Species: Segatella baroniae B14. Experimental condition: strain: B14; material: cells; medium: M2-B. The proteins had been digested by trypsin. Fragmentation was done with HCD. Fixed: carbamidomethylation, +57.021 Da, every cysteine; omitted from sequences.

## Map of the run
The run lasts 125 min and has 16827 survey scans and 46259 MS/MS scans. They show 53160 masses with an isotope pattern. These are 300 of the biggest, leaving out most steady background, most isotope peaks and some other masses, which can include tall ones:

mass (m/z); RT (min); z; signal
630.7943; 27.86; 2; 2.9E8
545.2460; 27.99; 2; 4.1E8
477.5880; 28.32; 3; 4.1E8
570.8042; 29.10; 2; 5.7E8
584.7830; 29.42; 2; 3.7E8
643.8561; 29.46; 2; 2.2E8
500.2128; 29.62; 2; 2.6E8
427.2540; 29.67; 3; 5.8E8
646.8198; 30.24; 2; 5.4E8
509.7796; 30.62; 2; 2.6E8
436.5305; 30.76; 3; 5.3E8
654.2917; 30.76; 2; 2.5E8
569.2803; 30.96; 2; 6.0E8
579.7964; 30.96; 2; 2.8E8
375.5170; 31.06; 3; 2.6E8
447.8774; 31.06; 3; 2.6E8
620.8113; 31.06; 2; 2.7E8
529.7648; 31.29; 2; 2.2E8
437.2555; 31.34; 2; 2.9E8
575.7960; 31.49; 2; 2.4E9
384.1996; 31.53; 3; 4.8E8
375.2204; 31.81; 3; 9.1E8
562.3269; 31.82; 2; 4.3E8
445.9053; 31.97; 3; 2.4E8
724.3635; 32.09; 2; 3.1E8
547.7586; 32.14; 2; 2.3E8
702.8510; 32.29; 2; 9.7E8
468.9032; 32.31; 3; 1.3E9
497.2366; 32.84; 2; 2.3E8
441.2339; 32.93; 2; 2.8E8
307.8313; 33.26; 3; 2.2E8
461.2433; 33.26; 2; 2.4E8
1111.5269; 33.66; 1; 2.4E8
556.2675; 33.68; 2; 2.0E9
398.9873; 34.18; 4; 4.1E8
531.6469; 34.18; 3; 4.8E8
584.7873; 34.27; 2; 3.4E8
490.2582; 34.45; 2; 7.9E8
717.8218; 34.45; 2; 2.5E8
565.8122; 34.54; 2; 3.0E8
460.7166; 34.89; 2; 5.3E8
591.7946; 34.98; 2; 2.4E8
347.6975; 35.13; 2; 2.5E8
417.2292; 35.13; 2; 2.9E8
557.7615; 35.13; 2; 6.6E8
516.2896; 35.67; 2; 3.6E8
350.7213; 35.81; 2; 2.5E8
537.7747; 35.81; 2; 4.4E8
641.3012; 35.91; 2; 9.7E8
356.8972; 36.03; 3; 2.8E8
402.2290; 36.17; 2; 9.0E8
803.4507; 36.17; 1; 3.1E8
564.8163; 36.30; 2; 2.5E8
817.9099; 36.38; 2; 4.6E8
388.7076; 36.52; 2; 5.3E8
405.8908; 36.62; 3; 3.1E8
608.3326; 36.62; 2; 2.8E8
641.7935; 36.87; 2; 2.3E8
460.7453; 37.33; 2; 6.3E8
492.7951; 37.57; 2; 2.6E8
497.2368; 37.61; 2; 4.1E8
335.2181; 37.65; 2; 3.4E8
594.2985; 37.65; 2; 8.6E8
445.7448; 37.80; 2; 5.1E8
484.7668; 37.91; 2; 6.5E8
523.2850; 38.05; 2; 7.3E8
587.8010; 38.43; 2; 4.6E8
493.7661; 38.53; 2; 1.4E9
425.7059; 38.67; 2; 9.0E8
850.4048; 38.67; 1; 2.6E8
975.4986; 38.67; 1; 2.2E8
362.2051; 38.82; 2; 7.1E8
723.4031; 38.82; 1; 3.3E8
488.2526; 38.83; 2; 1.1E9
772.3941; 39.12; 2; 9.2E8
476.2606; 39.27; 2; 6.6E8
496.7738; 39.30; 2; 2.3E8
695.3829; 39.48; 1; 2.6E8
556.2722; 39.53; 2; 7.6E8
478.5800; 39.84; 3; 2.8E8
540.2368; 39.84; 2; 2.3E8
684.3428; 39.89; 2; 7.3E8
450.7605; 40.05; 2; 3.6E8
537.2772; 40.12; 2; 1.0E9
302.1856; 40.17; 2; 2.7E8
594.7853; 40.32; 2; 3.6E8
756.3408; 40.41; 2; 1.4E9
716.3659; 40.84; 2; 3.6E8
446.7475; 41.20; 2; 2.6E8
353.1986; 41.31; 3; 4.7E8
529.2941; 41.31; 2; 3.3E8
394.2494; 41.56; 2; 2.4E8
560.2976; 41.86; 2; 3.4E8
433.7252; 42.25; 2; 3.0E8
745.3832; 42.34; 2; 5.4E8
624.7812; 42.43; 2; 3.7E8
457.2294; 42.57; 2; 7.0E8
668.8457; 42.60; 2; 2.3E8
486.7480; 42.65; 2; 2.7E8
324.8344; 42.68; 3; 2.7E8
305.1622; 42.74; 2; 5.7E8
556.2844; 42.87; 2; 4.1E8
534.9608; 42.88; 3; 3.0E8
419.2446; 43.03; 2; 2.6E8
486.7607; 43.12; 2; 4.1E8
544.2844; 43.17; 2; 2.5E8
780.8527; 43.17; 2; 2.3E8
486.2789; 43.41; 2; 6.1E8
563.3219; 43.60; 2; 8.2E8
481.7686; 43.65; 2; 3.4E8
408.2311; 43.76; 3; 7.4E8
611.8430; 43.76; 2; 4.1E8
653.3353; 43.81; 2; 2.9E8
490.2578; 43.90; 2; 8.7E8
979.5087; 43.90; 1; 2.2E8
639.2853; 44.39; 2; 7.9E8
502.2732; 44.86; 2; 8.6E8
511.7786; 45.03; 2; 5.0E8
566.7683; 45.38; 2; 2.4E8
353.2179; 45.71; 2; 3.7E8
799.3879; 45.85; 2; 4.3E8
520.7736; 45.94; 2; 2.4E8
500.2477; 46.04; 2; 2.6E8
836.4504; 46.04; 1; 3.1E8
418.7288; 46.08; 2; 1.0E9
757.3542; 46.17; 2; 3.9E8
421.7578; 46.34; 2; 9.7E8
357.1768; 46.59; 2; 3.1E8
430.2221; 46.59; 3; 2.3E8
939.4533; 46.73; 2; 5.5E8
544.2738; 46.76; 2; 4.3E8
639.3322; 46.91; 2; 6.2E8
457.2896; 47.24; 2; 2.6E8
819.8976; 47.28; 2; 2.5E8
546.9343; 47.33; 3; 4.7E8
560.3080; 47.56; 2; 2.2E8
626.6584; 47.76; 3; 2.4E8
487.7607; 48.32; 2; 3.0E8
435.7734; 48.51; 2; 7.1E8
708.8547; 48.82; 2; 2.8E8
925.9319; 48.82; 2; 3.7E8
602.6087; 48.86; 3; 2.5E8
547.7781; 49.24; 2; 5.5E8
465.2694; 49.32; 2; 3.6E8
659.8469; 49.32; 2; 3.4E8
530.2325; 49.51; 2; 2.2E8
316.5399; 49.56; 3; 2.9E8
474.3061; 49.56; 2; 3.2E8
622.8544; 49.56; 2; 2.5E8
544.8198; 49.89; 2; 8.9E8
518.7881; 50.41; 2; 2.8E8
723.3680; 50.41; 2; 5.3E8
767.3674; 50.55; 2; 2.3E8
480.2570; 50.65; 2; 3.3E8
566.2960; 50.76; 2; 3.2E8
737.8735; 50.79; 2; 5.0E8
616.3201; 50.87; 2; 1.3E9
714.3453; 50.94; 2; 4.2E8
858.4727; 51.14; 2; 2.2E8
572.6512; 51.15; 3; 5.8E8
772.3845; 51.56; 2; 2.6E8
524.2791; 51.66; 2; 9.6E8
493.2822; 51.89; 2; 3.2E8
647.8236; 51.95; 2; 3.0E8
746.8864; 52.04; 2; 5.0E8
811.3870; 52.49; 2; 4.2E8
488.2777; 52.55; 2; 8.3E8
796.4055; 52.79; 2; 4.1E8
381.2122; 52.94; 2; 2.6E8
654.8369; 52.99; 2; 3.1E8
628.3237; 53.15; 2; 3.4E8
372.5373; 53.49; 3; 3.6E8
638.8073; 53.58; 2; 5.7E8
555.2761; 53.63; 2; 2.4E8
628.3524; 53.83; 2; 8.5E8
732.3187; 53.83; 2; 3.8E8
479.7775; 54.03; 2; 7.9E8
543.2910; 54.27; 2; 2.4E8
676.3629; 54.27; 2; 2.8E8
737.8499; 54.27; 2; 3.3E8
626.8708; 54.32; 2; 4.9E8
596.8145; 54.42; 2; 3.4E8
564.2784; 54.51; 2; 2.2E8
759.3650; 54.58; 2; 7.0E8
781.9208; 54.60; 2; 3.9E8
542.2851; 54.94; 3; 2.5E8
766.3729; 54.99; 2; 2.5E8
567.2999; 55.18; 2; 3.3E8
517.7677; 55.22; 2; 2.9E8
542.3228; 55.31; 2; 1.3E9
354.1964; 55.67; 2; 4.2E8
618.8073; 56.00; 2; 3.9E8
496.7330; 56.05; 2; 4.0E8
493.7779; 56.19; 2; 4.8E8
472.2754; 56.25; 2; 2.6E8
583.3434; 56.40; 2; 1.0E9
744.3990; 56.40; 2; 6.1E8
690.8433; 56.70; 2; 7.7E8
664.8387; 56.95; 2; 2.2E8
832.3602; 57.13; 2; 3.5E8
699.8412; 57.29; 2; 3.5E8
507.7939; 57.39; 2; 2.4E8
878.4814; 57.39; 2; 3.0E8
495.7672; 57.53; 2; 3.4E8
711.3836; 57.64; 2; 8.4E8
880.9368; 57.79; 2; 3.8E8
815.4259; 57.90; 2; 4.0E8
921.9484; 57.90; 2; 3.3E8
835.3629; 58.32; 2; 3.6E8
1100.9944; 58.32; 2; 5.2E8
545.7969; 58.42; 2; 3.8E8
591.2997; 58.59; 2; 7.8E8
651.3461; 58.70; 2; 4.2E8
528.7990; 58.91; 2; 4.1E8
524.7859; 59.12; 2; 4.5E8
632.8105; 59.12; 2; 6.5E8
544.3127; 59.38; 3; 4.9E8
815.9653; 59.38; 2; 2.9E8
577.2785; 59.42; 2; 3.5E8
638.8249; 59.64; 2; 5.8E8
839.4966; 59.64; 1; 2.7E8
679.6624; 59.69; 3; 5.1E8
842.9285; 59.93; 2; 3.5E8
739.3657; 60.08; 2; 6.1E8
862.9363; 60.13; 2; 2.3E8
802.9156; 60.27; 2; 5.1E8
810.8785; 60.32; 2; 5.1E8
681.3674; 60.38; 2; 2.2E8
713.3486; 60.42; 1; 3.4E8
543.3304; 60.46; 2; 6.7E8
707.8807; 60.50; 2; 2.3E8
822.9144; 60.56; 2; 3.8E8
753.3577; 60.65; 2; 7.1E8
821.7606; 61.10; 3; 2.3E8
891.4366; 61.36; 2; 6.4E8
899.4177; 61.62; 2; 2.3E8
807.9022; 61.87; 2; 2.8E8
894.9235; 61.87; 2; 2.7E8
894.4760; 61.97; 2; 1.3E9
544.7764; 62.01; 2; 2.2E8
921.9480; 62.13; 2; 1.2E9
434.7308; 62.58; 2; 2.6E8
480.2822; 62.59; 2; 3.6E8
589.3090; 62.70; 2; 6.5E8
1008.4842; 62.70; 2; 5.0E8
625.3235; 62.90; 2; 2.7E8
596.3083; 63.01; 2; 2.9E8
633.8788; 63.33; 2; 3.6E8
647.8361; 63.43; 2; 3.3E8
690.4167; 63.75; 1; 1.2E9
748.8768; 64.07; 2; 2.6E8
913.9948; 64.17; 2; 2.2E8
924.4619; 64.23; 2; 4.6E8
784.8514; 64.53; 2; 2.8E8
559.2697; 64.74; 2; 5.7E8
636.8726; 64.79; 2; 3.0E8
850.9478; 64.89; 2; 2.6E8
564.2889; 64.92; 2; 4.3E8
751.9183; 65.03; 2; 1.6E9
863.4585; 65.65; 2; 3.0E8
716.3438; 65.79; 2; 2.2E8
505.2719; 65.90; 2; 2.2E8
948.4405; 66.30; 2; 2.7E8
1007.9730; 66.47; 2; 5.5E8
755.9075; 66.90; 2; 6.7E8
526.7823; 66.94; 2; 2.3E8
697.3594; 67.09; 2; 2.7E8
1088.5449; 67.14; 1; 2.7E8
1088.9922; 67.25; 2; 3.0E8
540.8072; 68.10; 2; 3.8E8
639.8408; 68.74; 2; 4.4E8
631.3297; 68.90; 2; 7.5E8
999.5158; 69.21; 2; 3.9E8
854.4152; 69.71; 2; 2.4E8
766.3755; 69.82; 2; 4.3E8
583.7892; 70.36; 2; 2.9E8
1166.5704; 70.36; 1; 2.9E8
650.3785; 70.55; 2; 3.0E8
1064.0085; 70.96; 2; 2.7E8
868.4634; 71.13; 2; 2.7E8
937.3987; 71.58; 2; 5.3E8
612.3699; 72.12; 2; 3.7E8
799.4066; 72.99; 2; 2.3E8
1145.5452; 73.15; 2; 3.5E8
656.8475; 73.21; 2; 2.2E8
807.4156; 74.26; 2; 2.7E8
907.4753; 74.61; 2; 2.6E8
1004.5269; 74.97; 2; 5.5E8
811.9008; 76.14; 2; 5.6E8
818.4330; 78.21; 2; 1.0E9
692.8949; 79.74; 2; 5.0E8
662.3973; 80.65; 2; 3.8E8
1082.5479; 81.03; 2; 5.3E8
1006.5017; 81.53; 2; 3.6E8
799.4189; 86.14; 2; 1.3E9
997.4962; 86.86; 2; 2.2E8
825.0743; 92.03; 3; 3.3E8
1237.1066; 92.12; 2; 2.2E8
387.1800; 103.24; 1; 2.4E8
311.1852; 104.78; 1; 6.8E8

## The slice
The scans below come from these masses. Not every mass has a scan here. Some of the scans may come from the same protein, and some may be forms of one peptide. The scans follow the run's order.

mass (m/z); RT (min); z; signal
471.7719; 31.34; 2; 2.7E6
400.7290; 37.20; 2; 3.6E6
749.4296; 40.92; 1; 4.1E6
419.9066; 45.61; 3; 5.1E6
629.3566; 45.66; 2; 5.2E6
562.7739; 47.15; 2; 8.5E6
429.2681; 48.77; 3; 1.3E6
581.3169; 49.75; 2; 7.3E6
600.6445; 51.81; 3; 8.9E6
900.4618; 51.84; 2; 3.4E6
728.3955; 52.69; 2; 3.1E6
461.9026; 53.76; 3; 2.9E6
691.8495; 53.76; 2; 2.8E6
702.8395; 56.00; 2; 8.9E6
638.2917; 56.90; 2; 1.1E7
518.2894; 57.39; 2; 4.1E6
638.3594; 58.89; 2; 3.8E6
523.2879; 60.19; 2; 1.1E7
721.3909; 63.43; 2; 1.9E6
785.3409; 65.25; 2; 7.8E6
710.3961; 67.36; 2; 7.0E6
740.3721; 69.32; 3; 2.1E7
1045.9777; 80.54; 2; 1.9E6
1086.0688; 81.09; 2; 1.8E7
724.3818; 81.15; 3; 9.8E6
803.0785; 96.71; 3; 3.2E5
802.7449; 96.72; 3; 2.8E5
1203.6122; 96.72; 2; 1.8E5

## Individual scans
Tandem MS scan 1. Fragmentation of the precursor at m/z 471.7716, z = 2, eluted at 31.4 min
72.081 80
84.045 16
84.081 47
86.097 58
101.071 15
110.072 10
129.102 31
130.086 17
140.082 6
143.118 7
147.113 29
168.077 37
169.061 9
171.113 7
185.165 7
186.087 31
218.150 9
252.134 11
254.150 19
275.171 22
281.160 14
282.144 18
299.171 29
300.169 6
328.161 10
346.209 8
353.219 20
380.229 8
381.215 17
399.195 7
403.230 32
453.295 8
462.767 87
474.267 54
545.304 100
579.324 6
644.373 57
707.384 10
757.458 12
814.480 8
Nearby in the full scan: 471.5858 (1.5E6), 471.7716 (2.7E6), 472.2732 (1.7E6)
Candidate sequences:
1. QGIVAAGAGAK 0.99
From: Thioredoxin reductase (trxB, D8DUD6, Segatella baroniae)
Assignments:
- y_1, 147.113
- y_2, 218.150
- y_3, 275.171
- y_4, 346.209
- y_5, 403.230
- y_6, 474.267
- y_7, 545.304
- y_8, 644.373
- y_9, 757.458
- y_10, 814.480
- b_2, 186.087
- b_3, 299.171
- y_1-H2O, 129.102
- y_1-NH3, 130.086
- b_2-H2O, 168.077
- b_2-NH3, 169.061
- b_3-H2O, 281.160
- b_3-NH3, 282.144
- b_4-H2O, 380.229
- b_4-NH3, 381.215
- b_7-H2O, 579.324
- b_9-H2O, 707.384
- a_1, 101.071
- prec-H2O^2+, 462.767
- GI-CO internal, 143.118
- GI internal, 171.113
- imm. V, 72.081
- imm. Q-NH3, 84.045
- imm. K-NH3, 84.081
- imm. L/I, 86.097

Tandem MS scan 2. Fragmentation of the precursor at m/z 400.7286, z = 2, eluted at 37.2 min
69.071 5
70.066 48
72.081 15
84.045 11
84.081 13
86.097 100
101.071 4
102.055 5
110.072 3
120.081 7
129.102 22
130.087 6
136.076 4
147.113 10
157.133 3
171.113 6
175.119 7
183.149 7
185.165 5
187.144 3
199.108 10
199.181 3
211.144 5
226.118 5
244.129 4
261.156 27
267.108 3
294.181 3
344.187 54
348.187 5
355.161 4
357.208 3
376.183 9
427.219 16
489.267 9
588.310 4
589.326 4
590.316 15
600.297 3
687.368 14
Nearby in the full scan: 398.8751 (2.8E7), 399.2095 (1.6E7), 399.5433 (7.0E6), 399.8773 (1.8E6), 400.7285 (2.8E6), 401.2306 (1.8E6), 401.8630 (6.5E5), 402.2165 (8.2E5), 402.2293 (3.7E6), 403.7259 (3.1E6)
Candidate sequences:
1. IPTIDNK 0.99
From: Chaperone protein DnaJ (dnaJ, D8DYR3, Segatella baroniae)
Assignments:
- y_1, 147.113
- y_2, 261.156
- y_3, 376.183
- y_4, 489.267
- y_5, 590.316
- y_6, 687.368
- y_6^2+, 344.187
- b_2, 211.144
- y_1-H2O, 129.102
- y_1-NH3, 130.087
- y_2-NH3, 244.129
- b_3-H2O, 294.181
- a_2, 183.149
- PT-CO internal, 171.113
- PT internal, 199.108
- PTID internal, 427.219
- imm. P, 70.066
- imm. K-NH3, 84.081
- imm. L/I, 86.097

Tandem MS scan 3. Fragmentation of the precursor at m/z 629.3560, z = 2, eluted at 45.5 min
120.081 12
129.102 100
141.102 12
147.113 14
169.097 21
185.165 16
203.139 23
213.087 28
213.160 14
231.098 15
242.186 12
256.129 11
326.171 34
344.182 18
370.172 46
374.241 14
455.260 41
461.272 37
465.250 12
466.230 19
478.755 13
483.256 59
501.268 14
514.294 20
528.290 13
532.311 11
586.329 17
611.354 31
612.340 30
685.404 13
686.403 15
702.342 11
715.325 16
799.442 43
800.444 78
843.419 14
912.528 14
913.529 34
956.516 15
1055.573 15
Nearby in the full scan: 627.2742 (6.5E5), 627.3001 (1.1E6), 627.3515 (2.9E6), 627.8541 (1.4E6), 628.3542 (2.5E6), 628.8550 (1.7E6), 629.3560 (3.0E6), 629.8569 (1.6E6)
Candidate sequences:
1. IKDEDNKIVLA 0.90
From: Uncharacterized protein (PBR_2587, D8DYU2, Segatella baroniae)
Assignments:
- y_2, 203.139
- b_2, 242.186
- b_6, 715.325
- b_7, 843.419
- b_8^2+, 478.755
- b_9, 1055.573
- b_9^2+, 528.290

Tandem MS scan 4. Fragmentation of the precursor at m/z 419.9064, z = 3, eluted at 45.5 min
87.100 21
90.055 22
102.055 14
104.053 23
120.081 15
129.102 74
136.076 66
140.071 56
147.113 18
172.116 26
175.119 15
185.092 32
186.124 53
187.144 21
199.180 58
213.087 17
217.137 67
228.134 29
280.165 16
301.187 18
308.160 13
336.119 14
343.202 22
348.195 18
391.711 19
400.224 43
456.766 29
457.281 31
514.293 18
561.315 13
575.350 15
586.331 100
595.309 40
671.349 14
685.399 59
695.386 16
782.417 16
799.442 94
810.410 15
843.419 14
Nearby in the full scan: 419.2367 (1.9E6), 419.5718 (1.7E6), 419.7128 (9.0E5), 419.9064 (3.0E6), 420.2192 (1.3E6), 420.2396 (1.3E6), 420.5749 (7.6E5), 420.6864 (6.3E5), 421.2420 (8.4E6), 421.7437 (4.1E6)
Candidate sequences:
1. IKDEDNKIVLA 0.60
2. none of these 0.40
From: Uncharacterized protein (PBR_2587, D8DYU2, Segatella baroniae), if the peptide is right
Assignments:
- y_1, 90.055
- b_7, 843.419
- imm. E, 102.055

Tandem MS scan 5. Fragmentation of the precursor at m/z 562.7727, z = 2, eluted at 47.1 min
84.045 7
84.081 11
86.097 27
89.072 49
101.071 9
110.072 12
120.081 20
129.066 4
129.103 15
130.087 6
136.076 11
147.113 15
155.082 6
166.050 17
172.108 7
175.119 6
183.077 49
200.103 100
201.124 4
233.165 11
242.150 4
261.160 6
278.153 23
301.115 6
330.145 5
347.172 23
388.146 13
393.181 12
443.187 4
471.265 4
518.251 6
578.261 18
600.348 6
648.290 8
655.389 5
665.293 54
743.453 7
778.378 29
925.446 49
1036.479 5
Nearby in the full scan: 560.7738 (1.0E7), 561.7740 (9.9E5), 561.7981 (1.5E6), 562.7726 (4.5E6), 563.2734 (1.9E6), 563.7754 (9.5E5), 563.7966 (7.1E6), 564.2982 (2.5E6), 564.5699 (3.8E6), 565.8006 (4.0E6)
Candidate sequences:
1. AQFLSGQDMK 0.99
From: 3-deoxy-8-phosphooctulonate synthase (kdsA, D8DWP4, Segatella baroniae)
Assignments:
- y_1, 147.113
- y_2, 278.153
- y_3, 393.181
- y_5, 578.261
- y_6, 665.293
- y_7, 778.378
- y_8, 925.446
- b_2, 200.103
- b_3, 347.172
- y_1-H2O, 129.103
- y_1-NH3, 130.087
- y_9-NH3, 1036.479
- y_9-H2O^2+, 518.251
- b_2-NH3, 183.077
- b_3-NH3, 330.145
- a_2, 172.108
- LS internal, 201.124
- FL-CO internal, 233.165
- FL internal, 261.160
- GQD internal, 301.115
- SGQD internal, 388.146
- imm. Q-NH3, 84.045
- imm. K-NH3, 84.081
- imm. L/I, 86.097
- imm. Q, 101.071
- imm. F, 120.081

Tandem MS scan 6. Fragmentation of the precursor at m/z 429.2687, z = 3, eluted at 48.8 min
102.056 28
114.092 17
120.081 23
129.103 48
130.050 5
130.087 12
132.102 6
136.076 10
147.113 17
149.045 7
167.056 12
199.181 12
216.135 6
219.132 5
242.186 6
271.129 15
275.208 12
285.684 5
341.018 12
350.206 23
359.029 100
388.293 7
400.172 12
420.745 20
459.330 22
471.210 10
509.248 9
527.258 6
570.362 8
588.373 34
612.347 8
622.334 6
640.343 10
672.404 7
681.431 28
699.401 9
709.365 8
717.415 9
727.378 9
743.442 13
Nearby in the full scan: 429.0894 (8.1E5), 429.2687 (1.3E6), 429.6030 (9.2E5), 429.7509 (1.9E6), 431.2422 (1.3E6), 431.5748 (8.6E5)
Candidate sequences:
1. IRSVIEEKIAK 0.85
2. none of these 0.15
Assignments:
- y_1, 147.113
- y_4, 459.330
- y_5, 588.373
- y_6, 717.415
- y_1-H2O, 129.103
- y_1-NH3, 130.087
- y_5-H2O, 570.362
- y_5-H2O^2+, 285.684
- y_6-H2O, 699.401
- y_6-H2O^2+, 350.206
- imm. E, 102.056

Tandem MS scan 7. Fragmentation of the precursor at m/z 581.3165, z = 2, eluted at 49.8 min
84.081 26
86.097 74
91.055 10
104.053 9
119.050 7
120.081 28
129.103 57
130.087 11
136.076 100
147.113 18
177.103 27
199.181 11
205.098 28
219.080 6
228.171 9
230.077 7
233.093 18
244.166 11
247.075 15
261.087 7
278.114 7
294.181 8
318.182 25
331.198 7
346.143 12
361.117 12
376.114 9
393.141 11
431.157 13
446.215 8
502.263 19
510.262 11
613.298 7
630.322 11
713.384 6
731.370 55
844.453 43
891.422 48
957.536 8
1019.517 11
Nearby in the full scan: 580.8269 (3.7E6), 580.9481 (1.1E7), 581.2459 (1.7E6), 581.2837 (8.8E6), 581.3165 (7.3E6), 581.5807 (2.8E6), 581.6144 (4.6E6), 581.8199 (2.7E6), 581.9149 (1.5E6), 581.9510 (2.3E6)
Candidate sequences:
1. GFIITQGNSPK 0.99
From: Thioredoxin reductase (trxB, D8DUD6, Segatella baroniae)
Assignments:
- y_1, 147.113
- y_2, 244.166
- y_3, 331.198
- y_5, 502.263
- y_6, 630.322
- y_7, 731.370
- y_8, 844.453
- y_9, 957.536
- b_2, 205.098
- b_3, 318.182
- y_1-H2O, 129.103
- y_1-NH3, 130.087
- y_6-NH3, 613.298
- a_2, 177.103
- imm. K-NH3, 84.081
- imm. L/I, 86.097
- imm. F, 120.081

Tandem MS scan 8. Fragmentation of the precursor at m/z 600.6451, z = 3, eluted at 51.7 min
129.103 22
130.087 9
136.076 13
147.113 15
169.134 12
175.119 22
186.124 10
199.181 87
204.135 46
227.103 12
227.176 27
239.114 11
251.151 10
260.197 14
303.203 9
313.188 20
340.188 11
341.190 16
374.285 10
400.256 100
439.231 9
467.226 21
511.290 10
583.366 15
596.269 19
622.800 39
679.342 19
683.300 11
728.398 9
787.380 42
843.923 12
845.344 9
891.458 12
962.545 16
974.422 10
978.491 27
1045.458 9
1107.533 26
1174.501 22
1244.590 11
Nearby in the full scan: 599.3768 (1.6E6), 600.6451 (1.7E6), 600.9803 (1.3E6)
Candidate sequences:
1. LLTDIHESYQAEPVGK 0.99
From: 3-deoxy-8-phosphooctulonate synthase (kdsA, D8DWP4, Segatella baroniae)
Assignments:
- y_1, 147.113
- y_2, 204.135
- y_3, 303.203
- y_4, 400.256
- y_7, 728.398
- y_8, 891.458
- y_9, 978.491
- y_10, 1107.533
- y_11, 1244.590
- y_11^2+, 622.800
- y_12^2+, 679.342
- y_14^2+, 787.380
- y_15^2+, 843.923
- b_2, 227.176
- y_1-H2O, 129.103
- y_1-NH3, 130.087
- y_2-H2O, 186.124
- y_5-H2O, 511.290
- a_2, 199.181
- EP internal, 227.103
- IH internal, 251.151
- TDIH internal, 467.226
- imm. Y, 136.076

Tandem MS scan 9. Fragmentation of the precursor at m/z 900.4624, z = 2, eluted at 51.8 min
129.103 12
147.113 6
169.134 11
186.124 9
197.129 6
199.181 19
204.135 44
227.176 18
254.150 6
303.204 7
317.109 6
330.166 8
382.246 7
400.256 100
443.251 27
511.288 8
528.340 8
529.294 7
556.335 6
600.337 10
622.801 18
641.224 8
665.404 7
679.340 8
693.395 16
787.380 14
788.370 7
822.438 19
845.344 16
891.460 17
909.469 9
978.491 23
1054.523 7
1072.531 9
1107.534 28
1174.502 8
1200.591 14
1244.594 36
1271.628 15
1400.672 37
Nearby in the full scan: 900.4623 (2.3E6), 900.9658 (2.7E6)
The same neutral mass as scan 8, in a different charge state and at about the same time. Shared peaks include scan 8's y_4, y_8, y_9, y_10, y_11, y_11^2+, y_12^2+ and y_14^2+.
Candidate sequences:
1. LLTDIHESYQAEPVGK 0.99
From: 3-deoxy-8-phosphooctulonate synthase (kdsA, D8DWP4, Segatella baroniae)
Assignments:
- y_1, 147.113
- y_2, 204.135
- y_3, 303.204
- y_4, 400.256
- y_5, 529.294
- y_6, 600.337
- y_8, 891.460
- y_9, 978.491
- y_10, 1107.534
- y_11, 1244.594
- y_11^2+, 622.801
- y_12^2+, 679.340
- y_14^2+, 787.380
- b_2, 227.176
- b_4, 443.251
- b_5, 556.335
- b_6, 693.395
- b_7, 822.438
- b_8, 909.469
- b_9, 1072.531
- b_10, 1200.591
- b_11, 1271.628
- b_12, 1400.672
- y_1-H2O, 129.103
- y_2-H2O, 186.124
- y_4-H2O, 382.246
- y_5-H2O, 511.288
- b_9-H2O, 1054.523
- a_2, 199.181
- a_5, 528.340
- a_6, 665.404
- PV-CO internal, 169.134
- PV internal, 197.129
- PVG internal, 254.150
- LTD internal, 330.166

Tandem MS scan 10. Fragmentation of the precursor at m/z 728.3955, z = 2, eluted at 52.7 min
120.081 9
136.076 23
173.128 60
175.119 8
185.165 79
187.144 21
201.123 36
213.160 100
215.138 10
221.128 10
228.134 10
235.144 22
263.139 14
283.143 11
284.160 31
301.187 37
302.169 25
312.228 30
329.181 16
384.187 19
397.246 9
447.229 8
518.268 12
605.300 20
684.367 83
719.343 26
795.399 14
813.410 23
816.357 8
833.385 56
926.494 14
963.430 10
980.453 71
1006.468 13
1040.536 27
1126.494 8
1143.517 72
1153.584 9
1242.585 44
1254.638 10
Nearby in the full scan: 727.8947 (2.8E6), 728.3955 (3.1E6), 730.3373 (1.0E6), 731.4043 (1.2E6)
Candidate sequences:
1. TVTINIEPGTQPGK at M+1 0.99
From: Chaperone protein DnaJ (dnaJ, D8DYR3, Segatella baroniae)
Assignments:
- y_3, 301.187
- y_7, 684.367
- y_8, 813.410
- y_9, 926.494
- y_10, 1040.536
- b_2, 201.123
- b_3, 302.169
- y_8-H2O, 795.399
- b_3-H2O, 284.160
- b_4-H2O, 397.246
- a_2, 173.128
- TIN internal, 329.181
- PGTQ internal, 384.187

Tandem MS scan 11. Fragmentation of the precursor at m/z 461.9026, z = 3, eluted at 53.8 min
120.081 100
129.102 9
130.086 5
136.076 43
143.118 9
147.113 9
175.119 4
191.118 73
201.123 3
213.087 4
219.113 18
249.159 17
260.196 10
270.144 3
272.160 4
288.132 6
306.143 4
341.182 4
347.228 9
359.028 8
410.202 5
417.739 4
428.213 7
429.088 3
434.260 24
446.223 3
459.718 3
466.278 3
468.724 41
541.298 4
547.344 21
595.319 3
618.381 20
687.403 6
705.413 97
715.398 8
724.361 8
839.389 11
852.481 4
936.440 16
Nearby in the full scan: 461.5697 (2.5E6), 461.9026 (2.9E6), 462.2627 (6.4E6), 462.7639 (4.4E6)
Candidate sequences:
1. YLGLPDEEKYR at M+1 0.99
From: Thioredoxin reductase (trxB, D8DUD6, Segatella baroniae)
Assignments:
- y_1, 175.119
- y_3, 466.278
- y_4, 595.319
- y_5, 724.361
- y_6, 839.389
- y_7, 936.440
- y_7^2+, 468.724
- y_7-H2O^2+, 459.718
- a_2, 249.159
- imm. Y, 136.076

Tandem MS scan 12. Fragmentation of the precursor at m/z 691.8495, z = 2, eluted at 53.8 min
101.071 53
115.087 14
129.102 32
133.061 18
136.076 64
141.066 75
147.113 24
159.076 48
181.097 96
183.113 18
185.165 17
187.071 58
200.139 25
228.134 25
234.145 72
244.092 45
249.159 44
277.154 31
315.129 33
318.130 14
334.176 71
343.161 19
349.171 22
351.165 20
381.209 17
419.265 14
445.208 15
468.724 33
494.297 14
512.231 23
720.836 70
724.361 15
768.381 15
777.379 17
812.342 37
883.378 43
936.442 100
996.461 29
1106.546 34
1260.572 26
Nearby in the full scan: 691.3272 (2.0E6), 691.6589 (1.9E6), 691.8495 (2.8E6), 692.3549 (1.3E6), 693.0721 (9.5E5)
Candidate sequences:
1. YLGLPDEEKYR 0.90
From: Thioredoxin reductase (trxB, D8DUD6, Segatella baroniae)
Assignments:
- y_5, 724.361
- y_7, 936.442
- y_7^2+, 468.724
- y_9, 1106.546
- b_2, 277.154
- b_3, 334.176
- a_2, 249.159
- imm. Y, 136.076

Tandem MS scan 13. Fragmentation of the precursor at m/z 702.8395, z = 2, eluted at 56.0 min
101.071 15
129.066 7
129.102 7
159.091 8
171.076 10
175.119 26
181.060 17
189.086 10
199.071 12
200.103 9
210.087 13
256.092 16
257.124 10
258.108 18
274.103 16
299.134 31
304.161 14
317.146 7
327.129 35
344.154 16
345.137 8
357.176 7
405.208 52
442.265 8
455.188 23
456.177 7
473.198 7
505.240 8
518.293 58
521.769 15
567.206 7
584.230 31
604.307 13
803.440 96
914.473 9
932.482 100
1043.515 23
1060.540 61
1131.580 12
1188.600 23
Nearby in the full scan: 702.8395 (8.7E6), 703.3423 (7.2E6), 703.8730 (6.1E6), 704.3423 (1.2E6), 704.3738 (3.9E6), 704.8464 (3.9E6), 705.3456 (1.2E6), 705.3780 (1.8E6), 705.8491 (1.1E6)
Candidate sequences:
1. ESGAQEVWLTER 0.99
From: 3-deoxy-8-phosphooctulonate synthase (kdsA, D8DWP4, Segatella baroniae)
Assignments:
- y_1, 175.119
- y_2, 304.161
- y_3, 405.208
- y_4, 518.293
- y_6, 803.440
- y_7, 932.482
- y_8, 1060.540
- y_9, 1131.580
- y_10, 1188.600
- b_3, 274.103
- b_4, 345.137
- b_5, 473.198
- y_7-H2O, 914.473
- y_8-NH3, 1043.515
- y_8-H2O^2+, 521.769
- b_2-H2O, 199.071
- b_3-H2O, 256.092
- b_4-H2O, 327.129
- b_5-H2O, 455.188
- b_5-NH3, 456.177
- b_6-H2O, 584.230
- a_2, 189.086
- a_4, 317.146
- GA internal, 129.066
- AQ internal, 200.103
- GAQ internal, 257.124
- QE internal, 258.108
- SGAQ internal, 344.154
- QEV internal, 357.176
- imm. Q, 101.071
- imm. W, 159.091

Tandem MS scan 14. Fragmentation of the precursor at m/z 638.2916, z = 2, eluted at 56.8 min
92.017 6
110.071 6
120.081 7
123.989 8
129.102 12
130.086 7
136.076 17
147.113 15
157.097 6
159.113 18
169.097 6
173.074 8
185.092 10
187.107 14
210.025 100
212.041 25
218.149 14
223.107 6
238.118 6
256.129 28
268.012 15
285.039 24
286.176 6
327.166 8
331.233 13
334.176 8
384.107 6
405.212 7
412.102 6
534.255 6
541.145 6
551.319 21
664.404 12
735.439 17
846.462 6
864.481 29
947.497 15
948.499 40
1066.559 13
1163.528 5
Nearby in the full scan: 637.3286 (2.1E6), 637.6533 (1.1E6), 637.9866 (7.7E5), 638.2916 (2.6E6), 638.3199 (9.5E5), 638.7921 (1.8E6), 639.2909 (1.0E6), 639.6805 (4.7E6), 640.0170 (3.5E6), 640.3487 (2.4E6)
Candidate sequences: no peptide assigned

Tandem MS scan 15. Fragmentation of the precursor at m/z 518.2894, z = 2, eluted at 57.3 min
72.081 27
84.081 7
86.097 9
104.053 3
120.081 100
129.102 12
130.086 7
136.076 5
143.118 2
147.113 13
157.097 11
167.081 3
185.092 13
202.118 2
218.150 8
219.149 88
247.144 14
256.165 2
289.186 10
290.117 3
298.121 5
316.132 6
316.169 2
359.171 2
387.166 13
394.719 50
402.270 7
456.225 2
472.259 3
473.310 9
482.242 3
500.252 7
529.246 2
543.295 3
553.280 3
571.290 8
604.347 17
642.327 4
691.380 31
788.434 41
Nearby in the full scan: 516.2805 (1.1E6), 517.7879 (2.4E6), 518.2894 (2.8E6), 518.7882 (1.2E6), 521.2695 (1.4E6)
Candidate sequences:
1. FVPSMALAAK at M+1 0.99
From: 3-deoxy-8-phosphooctulonate synthase (kdsA, D8DWP4, Segatella baroniae)
Assignments:
- y_1, 147.113
- y_2, 218.150
- y_3, 289.186
- y_4, 402.270
- y_5, 473.310
- y_6, 604.347
- y_7, 691.380
- y_8, 788.434
- y_8^2+, 394.719
- b_2, 247.144
- y_1-H2O, 129.102
- y_1-NH3, 130.086
- a_2, 219.149
- PS-CO internal, 157.097
- PS-H2O internal, 167.081
- PS internal, 185.092
- ALA internal, 256.165
- SMA internal, 290.117
- PSM-H2O internal, 298.121
- PSM internal, 316.132
- MAL internal, 316.169
- PSMA internal, 387.166
- PSMAL internal, 500.252
- PSMALA internal, 571.290
- imm. V, 72.081
- imm. K-NH3, 84.081
- imm. L/I, 86.097
- imm. M, 104.053
- imm. F, 120.081

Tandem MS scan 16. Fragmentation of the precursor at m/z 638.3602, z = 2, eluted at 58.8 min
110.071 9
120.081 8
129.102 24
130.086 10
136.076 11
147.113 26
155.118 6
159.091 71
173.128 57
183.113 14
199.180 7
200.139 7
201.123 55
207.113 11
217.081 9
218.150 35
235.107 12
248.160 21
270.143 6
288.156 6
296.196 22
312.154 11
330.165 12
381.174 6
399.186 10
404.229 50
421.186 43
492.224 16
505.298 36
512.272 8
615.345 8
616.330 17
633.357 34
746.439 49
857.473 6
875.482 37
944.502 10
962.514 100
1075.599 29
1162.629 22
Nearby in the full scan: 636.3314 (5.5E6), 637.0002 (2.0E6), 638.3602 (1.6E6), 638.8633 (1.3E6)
Candidate sequences:
1. LSLSEIQTGVTK 0.99
From: Chaperone protein DnaJ (dnaJ, D8DYR3, Segatella baroniae)
Assignments:
- y_1, 147.113
- y_2, 248.160
- y_5, 505.298
- y_6, 633.357
- y_7, 746.439
- y_8, 875.482
- y_9, 962.514
- y_10, 1075.599
- y_11, 1162.629
- b_2, 201.123
- y_1-H2O, 129.102
- y_1-NH3, 130.086
- y_6-H2O, 615.345
- y_6-NH3, 616.330
- y_8-H2O, 857.473
- y_9-H2O, 944.502
- b_2-H2O, 183.113
- b_3-H2O, 296.196
- b_5-H2O, 512.272
- a_2, 173.128
- SE internal, 217.081
- SLS-H2O internal, 270.143
- SLS internal, 288.156
- LSE-H2O internal, 312.154
- LSE internal, 330.165

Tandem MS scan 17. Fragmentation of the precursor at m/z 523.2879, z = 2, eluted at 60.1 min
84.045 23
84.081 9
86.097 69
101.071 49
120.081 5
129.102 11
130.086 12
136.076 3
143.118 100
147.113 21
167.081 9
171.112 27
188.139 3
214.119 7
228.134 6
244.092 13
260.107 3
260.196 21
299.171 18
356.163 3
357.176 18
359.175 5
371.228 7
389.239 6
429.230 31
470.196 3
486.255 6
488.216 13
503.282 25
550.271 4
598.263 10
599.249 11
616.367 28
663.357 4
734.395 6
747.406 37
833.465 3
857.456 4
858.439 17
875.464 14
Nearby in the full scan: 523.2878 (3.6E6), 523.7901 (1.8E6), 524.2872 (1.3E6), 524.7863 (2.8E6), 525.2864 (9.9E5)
Candidate sequences:
1. GLQMLNEIK 0.99
From: 3-deoxy-8-phosphooctulonate synthase (kdsA, D8DWP4, Segatella baroniae)
Assignments:
- y_1, 147.113
- y_2, 260.196
- y_3, 389.239
- y_4, 503.282
- y_5, 616.367
- y_6, 747.406
- y_7, 875.464
- b_2, 171.112
- b_3, 299.171
- y_1-H2O, 129.102
- y_1-NH3, 130.086
- y_3-H2O, 371.228
- y_4-NH3, 486.255
- y_7-H2O, 857.456
- y_7-NH3, 858.439
- y_7-H2O^2+, 429.230
- a_2, 143.118
- LN internal, 228.134
- NE internal, 244.092
- QM internal, 260.107
- LNE internal, 357.176
- MLN internal, 359.175
- MLNE internal, 488.216
- imm. E-H2O, 84.045
- imm. K-NH3, 84.081
- imm. L/I, 86.097
- imm. Q, 101.071

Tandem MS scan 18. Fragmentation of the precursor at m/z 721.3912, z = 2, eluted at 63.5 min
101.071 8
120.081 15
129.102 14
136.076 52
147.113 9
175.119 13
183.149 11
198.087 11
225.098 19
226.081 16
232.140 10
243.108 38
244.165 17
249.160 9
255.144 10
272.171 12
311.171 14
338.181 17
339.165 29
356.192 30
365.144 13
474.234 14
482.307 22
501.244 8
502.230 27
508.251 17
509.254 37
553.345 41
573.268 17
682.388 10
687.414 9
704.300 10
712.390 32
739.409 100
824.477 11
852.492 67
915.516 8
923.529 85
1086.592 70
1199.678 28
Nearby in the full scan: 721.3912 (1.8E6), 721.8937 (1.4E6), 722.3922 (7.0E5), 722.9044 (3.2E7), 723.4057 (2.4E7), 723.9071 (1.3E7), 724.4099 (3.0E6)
Candidate sequences:
1. QNLYALGEAPLPR 0.99
From: S-adenosylmethionine:tRNA ribosyltransferase-isomerase (queA, D8DVR3, Segatella baroniae)
Assignments:
- y_1, 175.119
- y_2, 272.171
- y_4, 482.307
- y_5, 553.345
- y_6, 682.388
- y_7, 739.409
- y_8, 852.492
- y_9, 923.529
- y_10, 1086.592
- y_11, 1199.678
- b_2, 243.108
- b_3, 356.192
- y_2-NH3, 255.144
- b_2-H2O, 225.098
- b_2-NH3, 226.081
- b_3-H2O, 338.181
- b_3-NH3, 339.165
- b_4-H2O, 501.244
- b_4-NH3, 502.230
- b_5-NH3, 573.268
- a_1, 101.071
- prec-H2O^2+, 712.390
- imm. Y, 136.076

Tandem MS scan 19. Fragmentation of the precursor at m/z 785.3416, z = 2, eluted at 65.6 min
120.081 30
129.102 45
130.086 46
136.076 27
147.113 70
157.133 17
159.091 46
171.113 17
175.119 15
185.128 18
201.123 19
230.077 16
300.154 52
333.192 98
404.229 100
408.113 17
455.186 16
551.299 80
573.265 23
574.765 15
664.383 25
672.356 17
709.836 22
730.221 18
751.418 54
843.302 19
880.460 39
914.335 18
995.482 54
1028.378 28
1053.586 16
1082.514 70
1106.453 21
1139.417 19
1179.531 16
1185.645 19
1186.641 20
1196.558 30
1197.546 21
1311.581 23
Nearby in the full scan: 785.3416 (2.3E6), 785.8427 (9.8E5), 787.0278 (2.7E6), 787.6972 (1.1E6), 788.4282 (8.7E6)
Candidate sequences: unassigned

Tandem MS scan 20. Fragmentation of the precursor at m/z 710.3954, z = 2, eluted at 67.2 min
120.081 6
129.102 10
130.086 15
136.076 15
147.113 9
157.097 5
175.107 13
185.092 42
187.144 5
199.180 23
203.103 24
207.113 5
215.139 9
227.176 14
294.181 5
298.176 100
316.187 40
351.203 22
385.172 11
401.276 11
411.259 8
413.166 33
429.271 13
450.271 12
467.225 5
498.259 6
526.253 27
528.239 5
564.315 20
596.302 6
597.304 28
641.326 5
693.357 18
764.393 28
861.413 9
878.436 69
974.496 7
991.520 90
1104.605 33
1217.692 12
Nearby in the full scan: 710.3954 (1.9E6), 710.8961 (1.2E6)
Candidate sequences:
1. TTLILNAENVGFK 0.99
From: Uncharacterized protein (PBR_2587, D8DYU2, Segatella baroniae)
Assignments:
- y_1, 147.113
- y_2, 294.181
- y_3, 351.203
- y_4, 450.271
- y_5, 564.315
- y_6, 693.357
- y_7, 764.393
- y_8, 878.436
- y_9, 991.520
- y_10, 1104.605
- y_11, 1217.692
- b_2, 203.103
- b_3, 316.187
- b_4, 429.271
- y_1-H2O, 129.102
- y_1-NH3, 130.086
- y_8-NH3, 861.413
- y_9-NH3, 974.496
- b_2-H2O, 185.092
- b_3-H2O, 298.176
- b_4-H2O, 411.259
- a_2, 175.107
- a_4, 401.276
- VG internal, 157.097
- TL-CO internal, 187.144
- LI-CO internal, 199.180
- TL internal, 215.139
- LI internal, 227.176
- imm. F, 120.081

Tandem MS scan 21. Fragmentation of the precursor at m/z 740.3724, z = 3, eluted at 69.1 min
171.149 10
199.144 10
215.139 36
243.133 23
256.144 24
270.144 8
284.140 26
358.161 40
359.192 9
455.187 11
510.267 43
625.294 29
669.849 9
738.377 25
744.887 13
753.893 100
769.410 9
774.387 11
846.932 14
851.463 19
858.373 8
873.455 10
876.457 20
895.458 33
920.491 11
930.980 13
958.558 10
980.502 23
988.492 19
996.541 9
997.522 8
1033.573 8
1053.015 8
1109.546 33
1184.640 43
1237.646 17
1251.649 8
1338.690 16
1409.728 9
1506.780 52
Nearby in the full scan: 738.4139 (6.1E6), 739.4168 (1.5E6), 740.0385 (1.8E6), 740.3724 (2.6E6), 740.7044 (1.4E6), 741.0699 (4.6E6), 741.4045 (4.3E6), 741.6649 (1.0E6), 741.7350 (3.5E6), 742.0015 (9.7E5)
Candidate sequences: no confident match
Part of the spectrum fits: LEDAPWPATKEELIDYATR (3+, m/z 740.04): b_2 243.133, b_3 358.161, y_4 510.267, y_5 625.294, y_6 738.377, y_7 851.463, y_8 980.502, y_9 1109.546, y_10 1237.646, y_11 1338.690, y_12 1409.728, y_13 1506.780

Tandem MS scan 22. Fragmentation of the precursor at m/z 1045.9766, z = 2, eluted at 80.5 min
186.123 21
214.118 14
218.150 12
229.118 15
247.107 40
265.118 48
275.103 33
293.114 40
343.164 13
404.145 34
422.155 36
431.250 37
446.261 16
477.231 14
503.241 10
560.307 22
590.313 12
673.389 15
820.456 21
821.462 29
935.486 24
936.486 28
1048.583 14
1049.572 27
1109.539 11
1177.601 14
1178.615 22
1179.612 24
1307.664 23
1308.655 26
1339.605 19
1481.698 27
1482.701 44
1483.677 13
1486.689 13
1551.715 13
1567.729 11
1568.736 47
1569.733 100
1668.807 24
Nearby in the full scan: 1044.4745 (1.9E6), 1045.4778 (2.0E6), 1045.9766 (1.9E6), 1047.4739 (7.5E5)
Candidate sequences:
1. NVLDYFDDGDTFVLNDTK 0.90
From: S-adenosylmethionine:tRNA ribosyltransferase-isomerase (queA, D8DVR3, Segatella baroniae)
Assignments:
- y_4, 477.231
- y_5, 590.313
- y_10, 1109.539
- y_12, 1339.605
- y_13, 1486.689
- b_2, 214.118
- a_2, 186.123

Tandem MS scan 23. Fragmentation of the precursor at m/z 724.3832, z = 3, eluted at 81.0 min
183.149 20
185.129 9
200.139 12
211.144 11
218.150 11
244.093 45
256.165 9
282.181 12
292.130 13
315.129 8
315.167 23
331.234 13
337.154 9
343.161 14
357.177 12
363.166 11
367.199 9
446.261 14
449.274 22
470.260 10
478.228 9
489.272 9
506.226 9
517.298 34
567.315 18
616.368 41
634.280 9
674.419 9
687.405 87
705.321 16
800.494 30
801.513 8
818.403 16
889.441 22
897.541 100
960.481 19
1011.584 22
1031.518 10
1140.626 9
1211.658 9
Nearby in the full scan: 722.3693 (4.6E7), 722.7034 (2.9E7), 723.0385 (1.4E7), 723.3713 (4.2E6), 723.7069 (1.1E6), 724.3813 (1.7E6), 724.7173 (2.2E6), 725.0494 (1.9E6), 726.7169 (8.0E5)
Candidate sequences:
1. AGDVYQALAAAENPLAVADIAK 0.99
From: Uncharacterized protein (PBR_2587, D8DYU2, Segatella baroniae)
Assignments:
- y_2, 218.150
- y_3, 331.234
- y_4, 446.261
- y_5, 517.298
- y_6, 616.368
- y_7, 687.405
- y_8, 800.494
- y_9, 897.541
- y_9^2+, 449.274
- y_10, 1011.584
- y_11, 1140.626
- y_12, 1211.658
- b_3, 244.093
- b_4, 343.161
- b_5, 506.226
- b_6, 634.280
- b_7, 705.321
- b_8, 818.403
- b_9, 889.441
- b_10, 960.481
- b_11, 1031.518
- y_2-H2O, 200.139
- a_4, 315.167
- a_5, 478.228
- PL-CO internal, 183.149
- AL internal, 185.129
- PL internal, 211.144
- ALA internal, 256.165
- PLA internal, 282.181
- YQ internal, 292.130
- AEN internal, 315.129
- AVAD internal, 357.177
- YQA internal, 363.166
- PLAVAD internal, 567.315

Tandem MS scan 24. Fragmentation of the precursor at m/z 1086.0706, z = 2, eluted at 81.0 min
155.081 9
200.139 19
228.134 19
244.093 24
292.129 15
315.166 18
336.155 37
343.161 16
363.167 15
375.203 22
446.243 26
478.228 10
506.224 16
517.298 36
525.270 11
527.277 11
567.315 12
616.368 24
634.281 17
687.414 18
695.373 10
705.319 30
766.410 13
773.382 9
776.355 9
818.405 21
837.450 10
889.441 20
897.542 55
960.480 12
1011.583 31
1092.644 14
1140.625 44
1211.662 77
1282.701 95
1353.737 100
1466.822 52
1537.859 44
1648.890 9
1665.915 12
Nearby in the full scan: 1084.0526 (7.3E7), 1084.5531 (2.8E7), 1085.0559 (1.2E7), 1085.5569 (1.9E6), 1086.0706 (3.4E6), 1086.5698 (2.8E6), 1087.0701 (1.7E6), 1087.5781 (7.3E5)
The same neutral mass as scan 23, in a different charge state and at about the same time. The peaks in common include scan 23's b_9, b_10, y_5, y_6, y_9, y_10, y_11 and y_12.
Candidate sequences:
1. AGDVYQALAAAENPLAVADIAK 0.99
From: Uncharacterized protein (PBR_2587, D8DYU2, Segatella baroniae)
Assignments:
- y_5, 517.298
- y_6, 616.368
- y_9, 897.542
- y_10, 1011.583
- y_11, 1140.625
- y_12, 1211.662
- y_13, 1282.701
- y_14, 1353.737
- y_15, 1466.822
- y_16, 1537.859
- y_17, 1665.915
- b_3, 244.093
- b_4, 343.161
- b_5, 506.224
- b_6, 634.281
- b_7, 705.319
- b_8, 818.405
- b_9, 889.441
- b_10, 960.480
- y_2-H2O, 200.139
- y_17-NH3, 1648.890
- a_4, 315.166
- a_5, 478.228
- YQ internal, 292.129
- YQA internal, 363.167
- PLAVAD internal, 567.315

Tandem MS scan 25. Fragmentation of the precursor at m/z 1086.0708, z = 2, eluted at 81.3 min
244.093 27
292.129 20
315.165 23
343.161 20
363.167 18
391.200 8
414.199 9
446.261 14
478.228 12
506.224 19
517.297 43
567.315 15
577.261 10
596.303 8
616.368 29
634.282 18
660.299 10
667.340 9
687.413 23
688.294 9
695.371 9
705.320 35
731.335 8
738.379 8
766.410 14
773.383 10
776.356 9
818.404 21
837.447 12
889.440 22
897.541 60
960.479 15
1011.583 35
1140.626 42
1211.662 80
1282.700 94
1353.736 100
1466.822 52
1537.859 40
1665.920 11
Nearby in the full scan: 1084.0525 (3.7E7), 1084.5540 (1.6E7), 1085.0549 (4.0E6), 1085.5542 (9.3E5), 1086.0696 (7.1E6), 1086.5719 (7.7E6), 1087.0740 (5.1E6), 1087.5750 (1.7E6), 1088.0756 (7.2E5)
The same precursor as scan 24 and at about the same time. The peaks in common include scan 24's y_10, y_11, y_12, y_13, y_14, y_15, y_16 and y_17.
Candidate sequences:
1. AGDVYQALAAAENPLAVADIAK 0.99
From: Uncharacterized protein (PBR_2587, D8DYU2, Segatella baroniae)
Assignments:
- y_4, 446.261
- y_5, 517.297
- y_6, 616.368
- y_9, 897.541
- y_10, 1011.583
- y_11, 1140.626
- y_12, 1211.662
- y_13, 1282.700
- y_14, 1353.736
- y_15, 1466.822
- y_16, 1537.859
- y_17, 1665.920
- b_3, 244.093
- b_4, 343.161
- b_5, 506.224
- b_6, 634.282
- b_7, 705.320
- b_8, 818.404
- b_9, 889.440
- b_10, 960.479
- b_7-NH3, 688.294
- a_4, 315.165
- a_5, 478.228
- YQ internal, 292.129
- YQA internal, 363.167
- VYQ internal, 391.200
- PLAVAD internal, 567.315

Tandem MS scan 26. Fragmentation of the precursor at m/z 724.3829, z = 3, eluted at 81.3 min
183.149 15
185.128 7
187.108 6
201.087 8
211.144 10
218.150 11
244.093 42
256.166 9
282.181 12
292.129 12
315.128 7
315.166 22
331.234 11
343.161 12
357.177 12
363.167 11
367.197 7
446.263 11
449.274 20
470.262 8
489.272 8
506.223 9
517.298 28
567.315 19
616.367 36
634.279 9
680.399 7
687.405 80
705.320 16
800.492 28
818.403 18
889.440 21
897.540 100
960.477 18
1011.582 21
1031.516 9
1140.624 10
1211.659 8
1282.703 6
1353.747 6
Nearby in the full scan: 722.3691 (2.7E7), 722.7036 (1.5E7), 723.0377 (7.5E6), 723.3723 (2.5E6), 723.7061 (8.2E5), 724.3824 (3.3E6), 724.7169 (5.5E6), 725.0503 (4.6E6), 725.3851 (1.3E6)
The same neutral mass as scan 25, in a different charge state and at about the same time. Recurring here: scan 25's y_5, y_6, y_9, y_10, y_11, y_12, y_13 and y_14.
Candidate sequences:
1. AGDVYQALAAAENPLAVADIAK 0.99
From: Uncharacterized protein (PBR_2587, D8DYU2, Segatella baroniae)
Assignments:
- y_2, 218.150
- y_3, 331.234
- y_4, 446.263
- y_5, 517.298
- y_6, 616.367
- y_7, 687.405
- y_8, 800.492
- y_9, 897.540
- y_9^2+, 449.274
- y_10, 1011.582
- y_11, 1140.624
- y_12, 1211.659
- y_13, 1282.703
- y_14, 1353.747
- b_3, 244.093
- b_4, 343.161
- b_5, 506.223
- b_6, 634.279
- b_7, 705.320
- b_8, 818.403
- b_9, 889.440
- b_10, 960.477
- b_11, 1031.516
- a_4, 315.166
- PL-CO internal, 183.149
- AL internal, 185.128
- AE internal, 201.087
- PL internal, 211.144
- ALA internal, 256.166
- PLA internal, 282.181
- YQ internal, 292.129
- AEN internal, 315.128
- AVAD internal, 357.177
- YQA internal, 363.167
- PLAVAD internal, 567.315

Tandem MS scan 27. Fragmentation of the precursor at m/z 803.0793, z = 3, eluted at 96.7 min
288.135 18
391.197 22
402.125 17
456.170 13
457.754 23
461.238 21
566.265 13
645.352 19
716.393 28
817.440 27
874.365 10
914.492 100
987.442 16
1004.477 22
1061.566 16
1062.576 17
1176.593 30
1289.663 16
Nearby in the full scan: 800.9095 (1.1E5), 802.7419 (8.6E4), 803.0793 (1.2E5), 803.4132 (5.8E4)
Candidate sequences:
1. DGNDVIYNLLLDFPTAALGGEAK at M+1 0.90
From: Chaperone protein DnaJ (dnaJ, D8DYR3, Segatella baroniae)
Assignments:
- y_5, 461.238
- y_7, 645.352
- y_8, 716.393
- y_9, 817.440
- y_10, 914.492
- y_10^2+, 457.754
- y_11, 1061.566
- y_12, 1176.593
- y_13, 1289.663
- b_4, 402.125
- b_9, 1004.477
- b_8-NH3, 874.365
- b_9-NH3, 987.442
- IYN internal, 391.197
- y_11 isotope, 1062.576

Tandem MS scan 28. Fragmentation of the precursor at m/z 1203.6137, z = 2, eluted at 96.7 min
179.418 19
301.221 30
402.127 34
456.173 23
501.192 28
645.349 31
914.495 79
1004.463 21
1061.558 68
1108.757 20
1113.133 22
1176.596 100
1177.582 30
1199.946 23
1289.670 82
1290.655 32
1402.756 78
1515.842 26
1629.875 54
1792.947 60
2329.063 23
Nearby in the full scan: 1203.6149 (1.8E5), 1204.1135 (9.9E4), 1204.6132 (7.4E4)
Candidate sequences:
1. DGNDVIYNLLLDFPTAALGGEAK 0.99
From: Chaperone protein DnaJ (dnaJ, D8DYR3, Segatella baroniae)
Assignments:
- y_7, 645.349
- y_10, 914.495
- y_11, 1061.558
- y_12, 1176.596
- y_13, 1289.670
- y_14, 1402.756
- y_15, 1515.842
- y_16, 1629.875
- y_17, 1792.947
- b_4, 402.127
- b_5, 501.192
- b_9, 1004.463

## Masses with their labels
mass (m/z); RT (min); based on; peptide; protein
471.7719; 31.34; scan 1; QGIVAAGAGAK; trxB
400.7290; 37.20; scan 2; IPTIDNK; dnaJ
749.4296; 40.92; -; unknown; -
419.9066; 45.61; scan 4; IKDEDNKIVLA (uncertain); Uncharacterized protein (D8DYU2), if the peptide is right
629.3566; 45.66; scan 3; IKDEDNKIVLA; Uncharacterized protein (D8DYU2)
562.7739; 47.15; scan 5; AQFLSGQDMK; kdsA
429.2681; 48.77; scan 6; IRSVIEEKIAK; -
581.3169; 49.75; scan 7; GFIITQGNSPK; trxB
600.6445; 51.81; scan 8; LLTDIHESYQAEPVGK; kdsA
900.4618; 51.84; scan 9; LLTDIHESYQAEPVGK; kdsA
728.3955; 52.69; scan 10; TVTINIEPGTQPGK at M+1; dnaJ
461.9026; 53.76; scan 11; YLGLPDEEKYR at M+1; trxB
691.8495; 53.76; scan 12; YLGLPDEEKYR; trxB
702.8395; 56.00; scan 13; ESGAQEVWLTER; kdsA
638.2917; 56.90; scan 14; unknown; -
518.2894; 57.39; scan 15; FVPSMALAAK at M+1; kdsA
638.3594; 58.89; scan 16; LSLSEIQTGVTK; dnaJ
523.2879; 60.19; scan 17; GLQMLNEIK; kdsA
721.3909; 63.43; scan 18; QNLYALGEAPLPR; queA
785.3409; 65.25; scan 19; unknown; -
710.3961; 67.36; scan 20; TTLILNAENVGFK; Uncharacterized protein (D8DYU2)
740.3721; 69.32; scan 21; unknown; -
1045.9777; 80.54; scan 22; NVLDYFDDGDTFVLNDTK; queA
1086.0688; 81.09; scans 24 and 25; AGDVYQALAAAENPLAVADIAK; Uncharacterized protein (D8DYU2)
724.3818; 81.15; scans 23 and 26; AGDVYQALAAAENPLAVADIAK; Uncharacterized protein (D8DYU2)
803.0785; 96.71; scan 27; DGNDVIYNLLLDFPTAALGGEAK at M+1; dnaJ
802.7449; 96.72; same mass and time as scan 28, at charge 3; DGNDVIYNLLLDFPTAALGGEAK; dnaJ
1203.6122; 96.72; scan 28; DGNDVIYNLLLDFPTAALGGEAK; dnaJ

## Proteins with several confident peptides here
- Scans 1, 7, 11 and 12: 3 peptides of Thioredoxin reductase (trxB, D8DUD6, Segatella baroniae). These scans cover residues 117-127, 259-269 and 288-298 of its 311 residues.
- Scans 2, 10, 16, 27 and 28: 4 peptides of Chaperone protein DnaJ (dnaJ, D8DYR3, Segatella baroniae). These scans cover residues 129-140 and 269-312 of its 382 residues.
- Scans 3, 20, 23, 24, 25 and 26: 3 peptides of Uncharacterized protein (PBR_2587, D8DYU2, Segatella baroniae). These scans cover residues 23-57 and 79-89 of its 89 residues. Scan 4 may belong here too.
- Scans 5, 8, 9, 13, 15 and 17: 5 peptides of 3-deoxy-8-phosphooctulonate synthase (kdsA, D8DWP4, Segatella baroniae). These scans cover residues 61-69, 76-91, 124-133, 141-152 and 202-211 of its 252 residues.
- Scans 18 and 22: 2 peptides of S-adenosylmethionine:tRNA ribosyltransferase-isomerase (queA, D8DVR3, Segatella baroniae). These scans cover residues 76-93 and 177-189 of its 387 residues.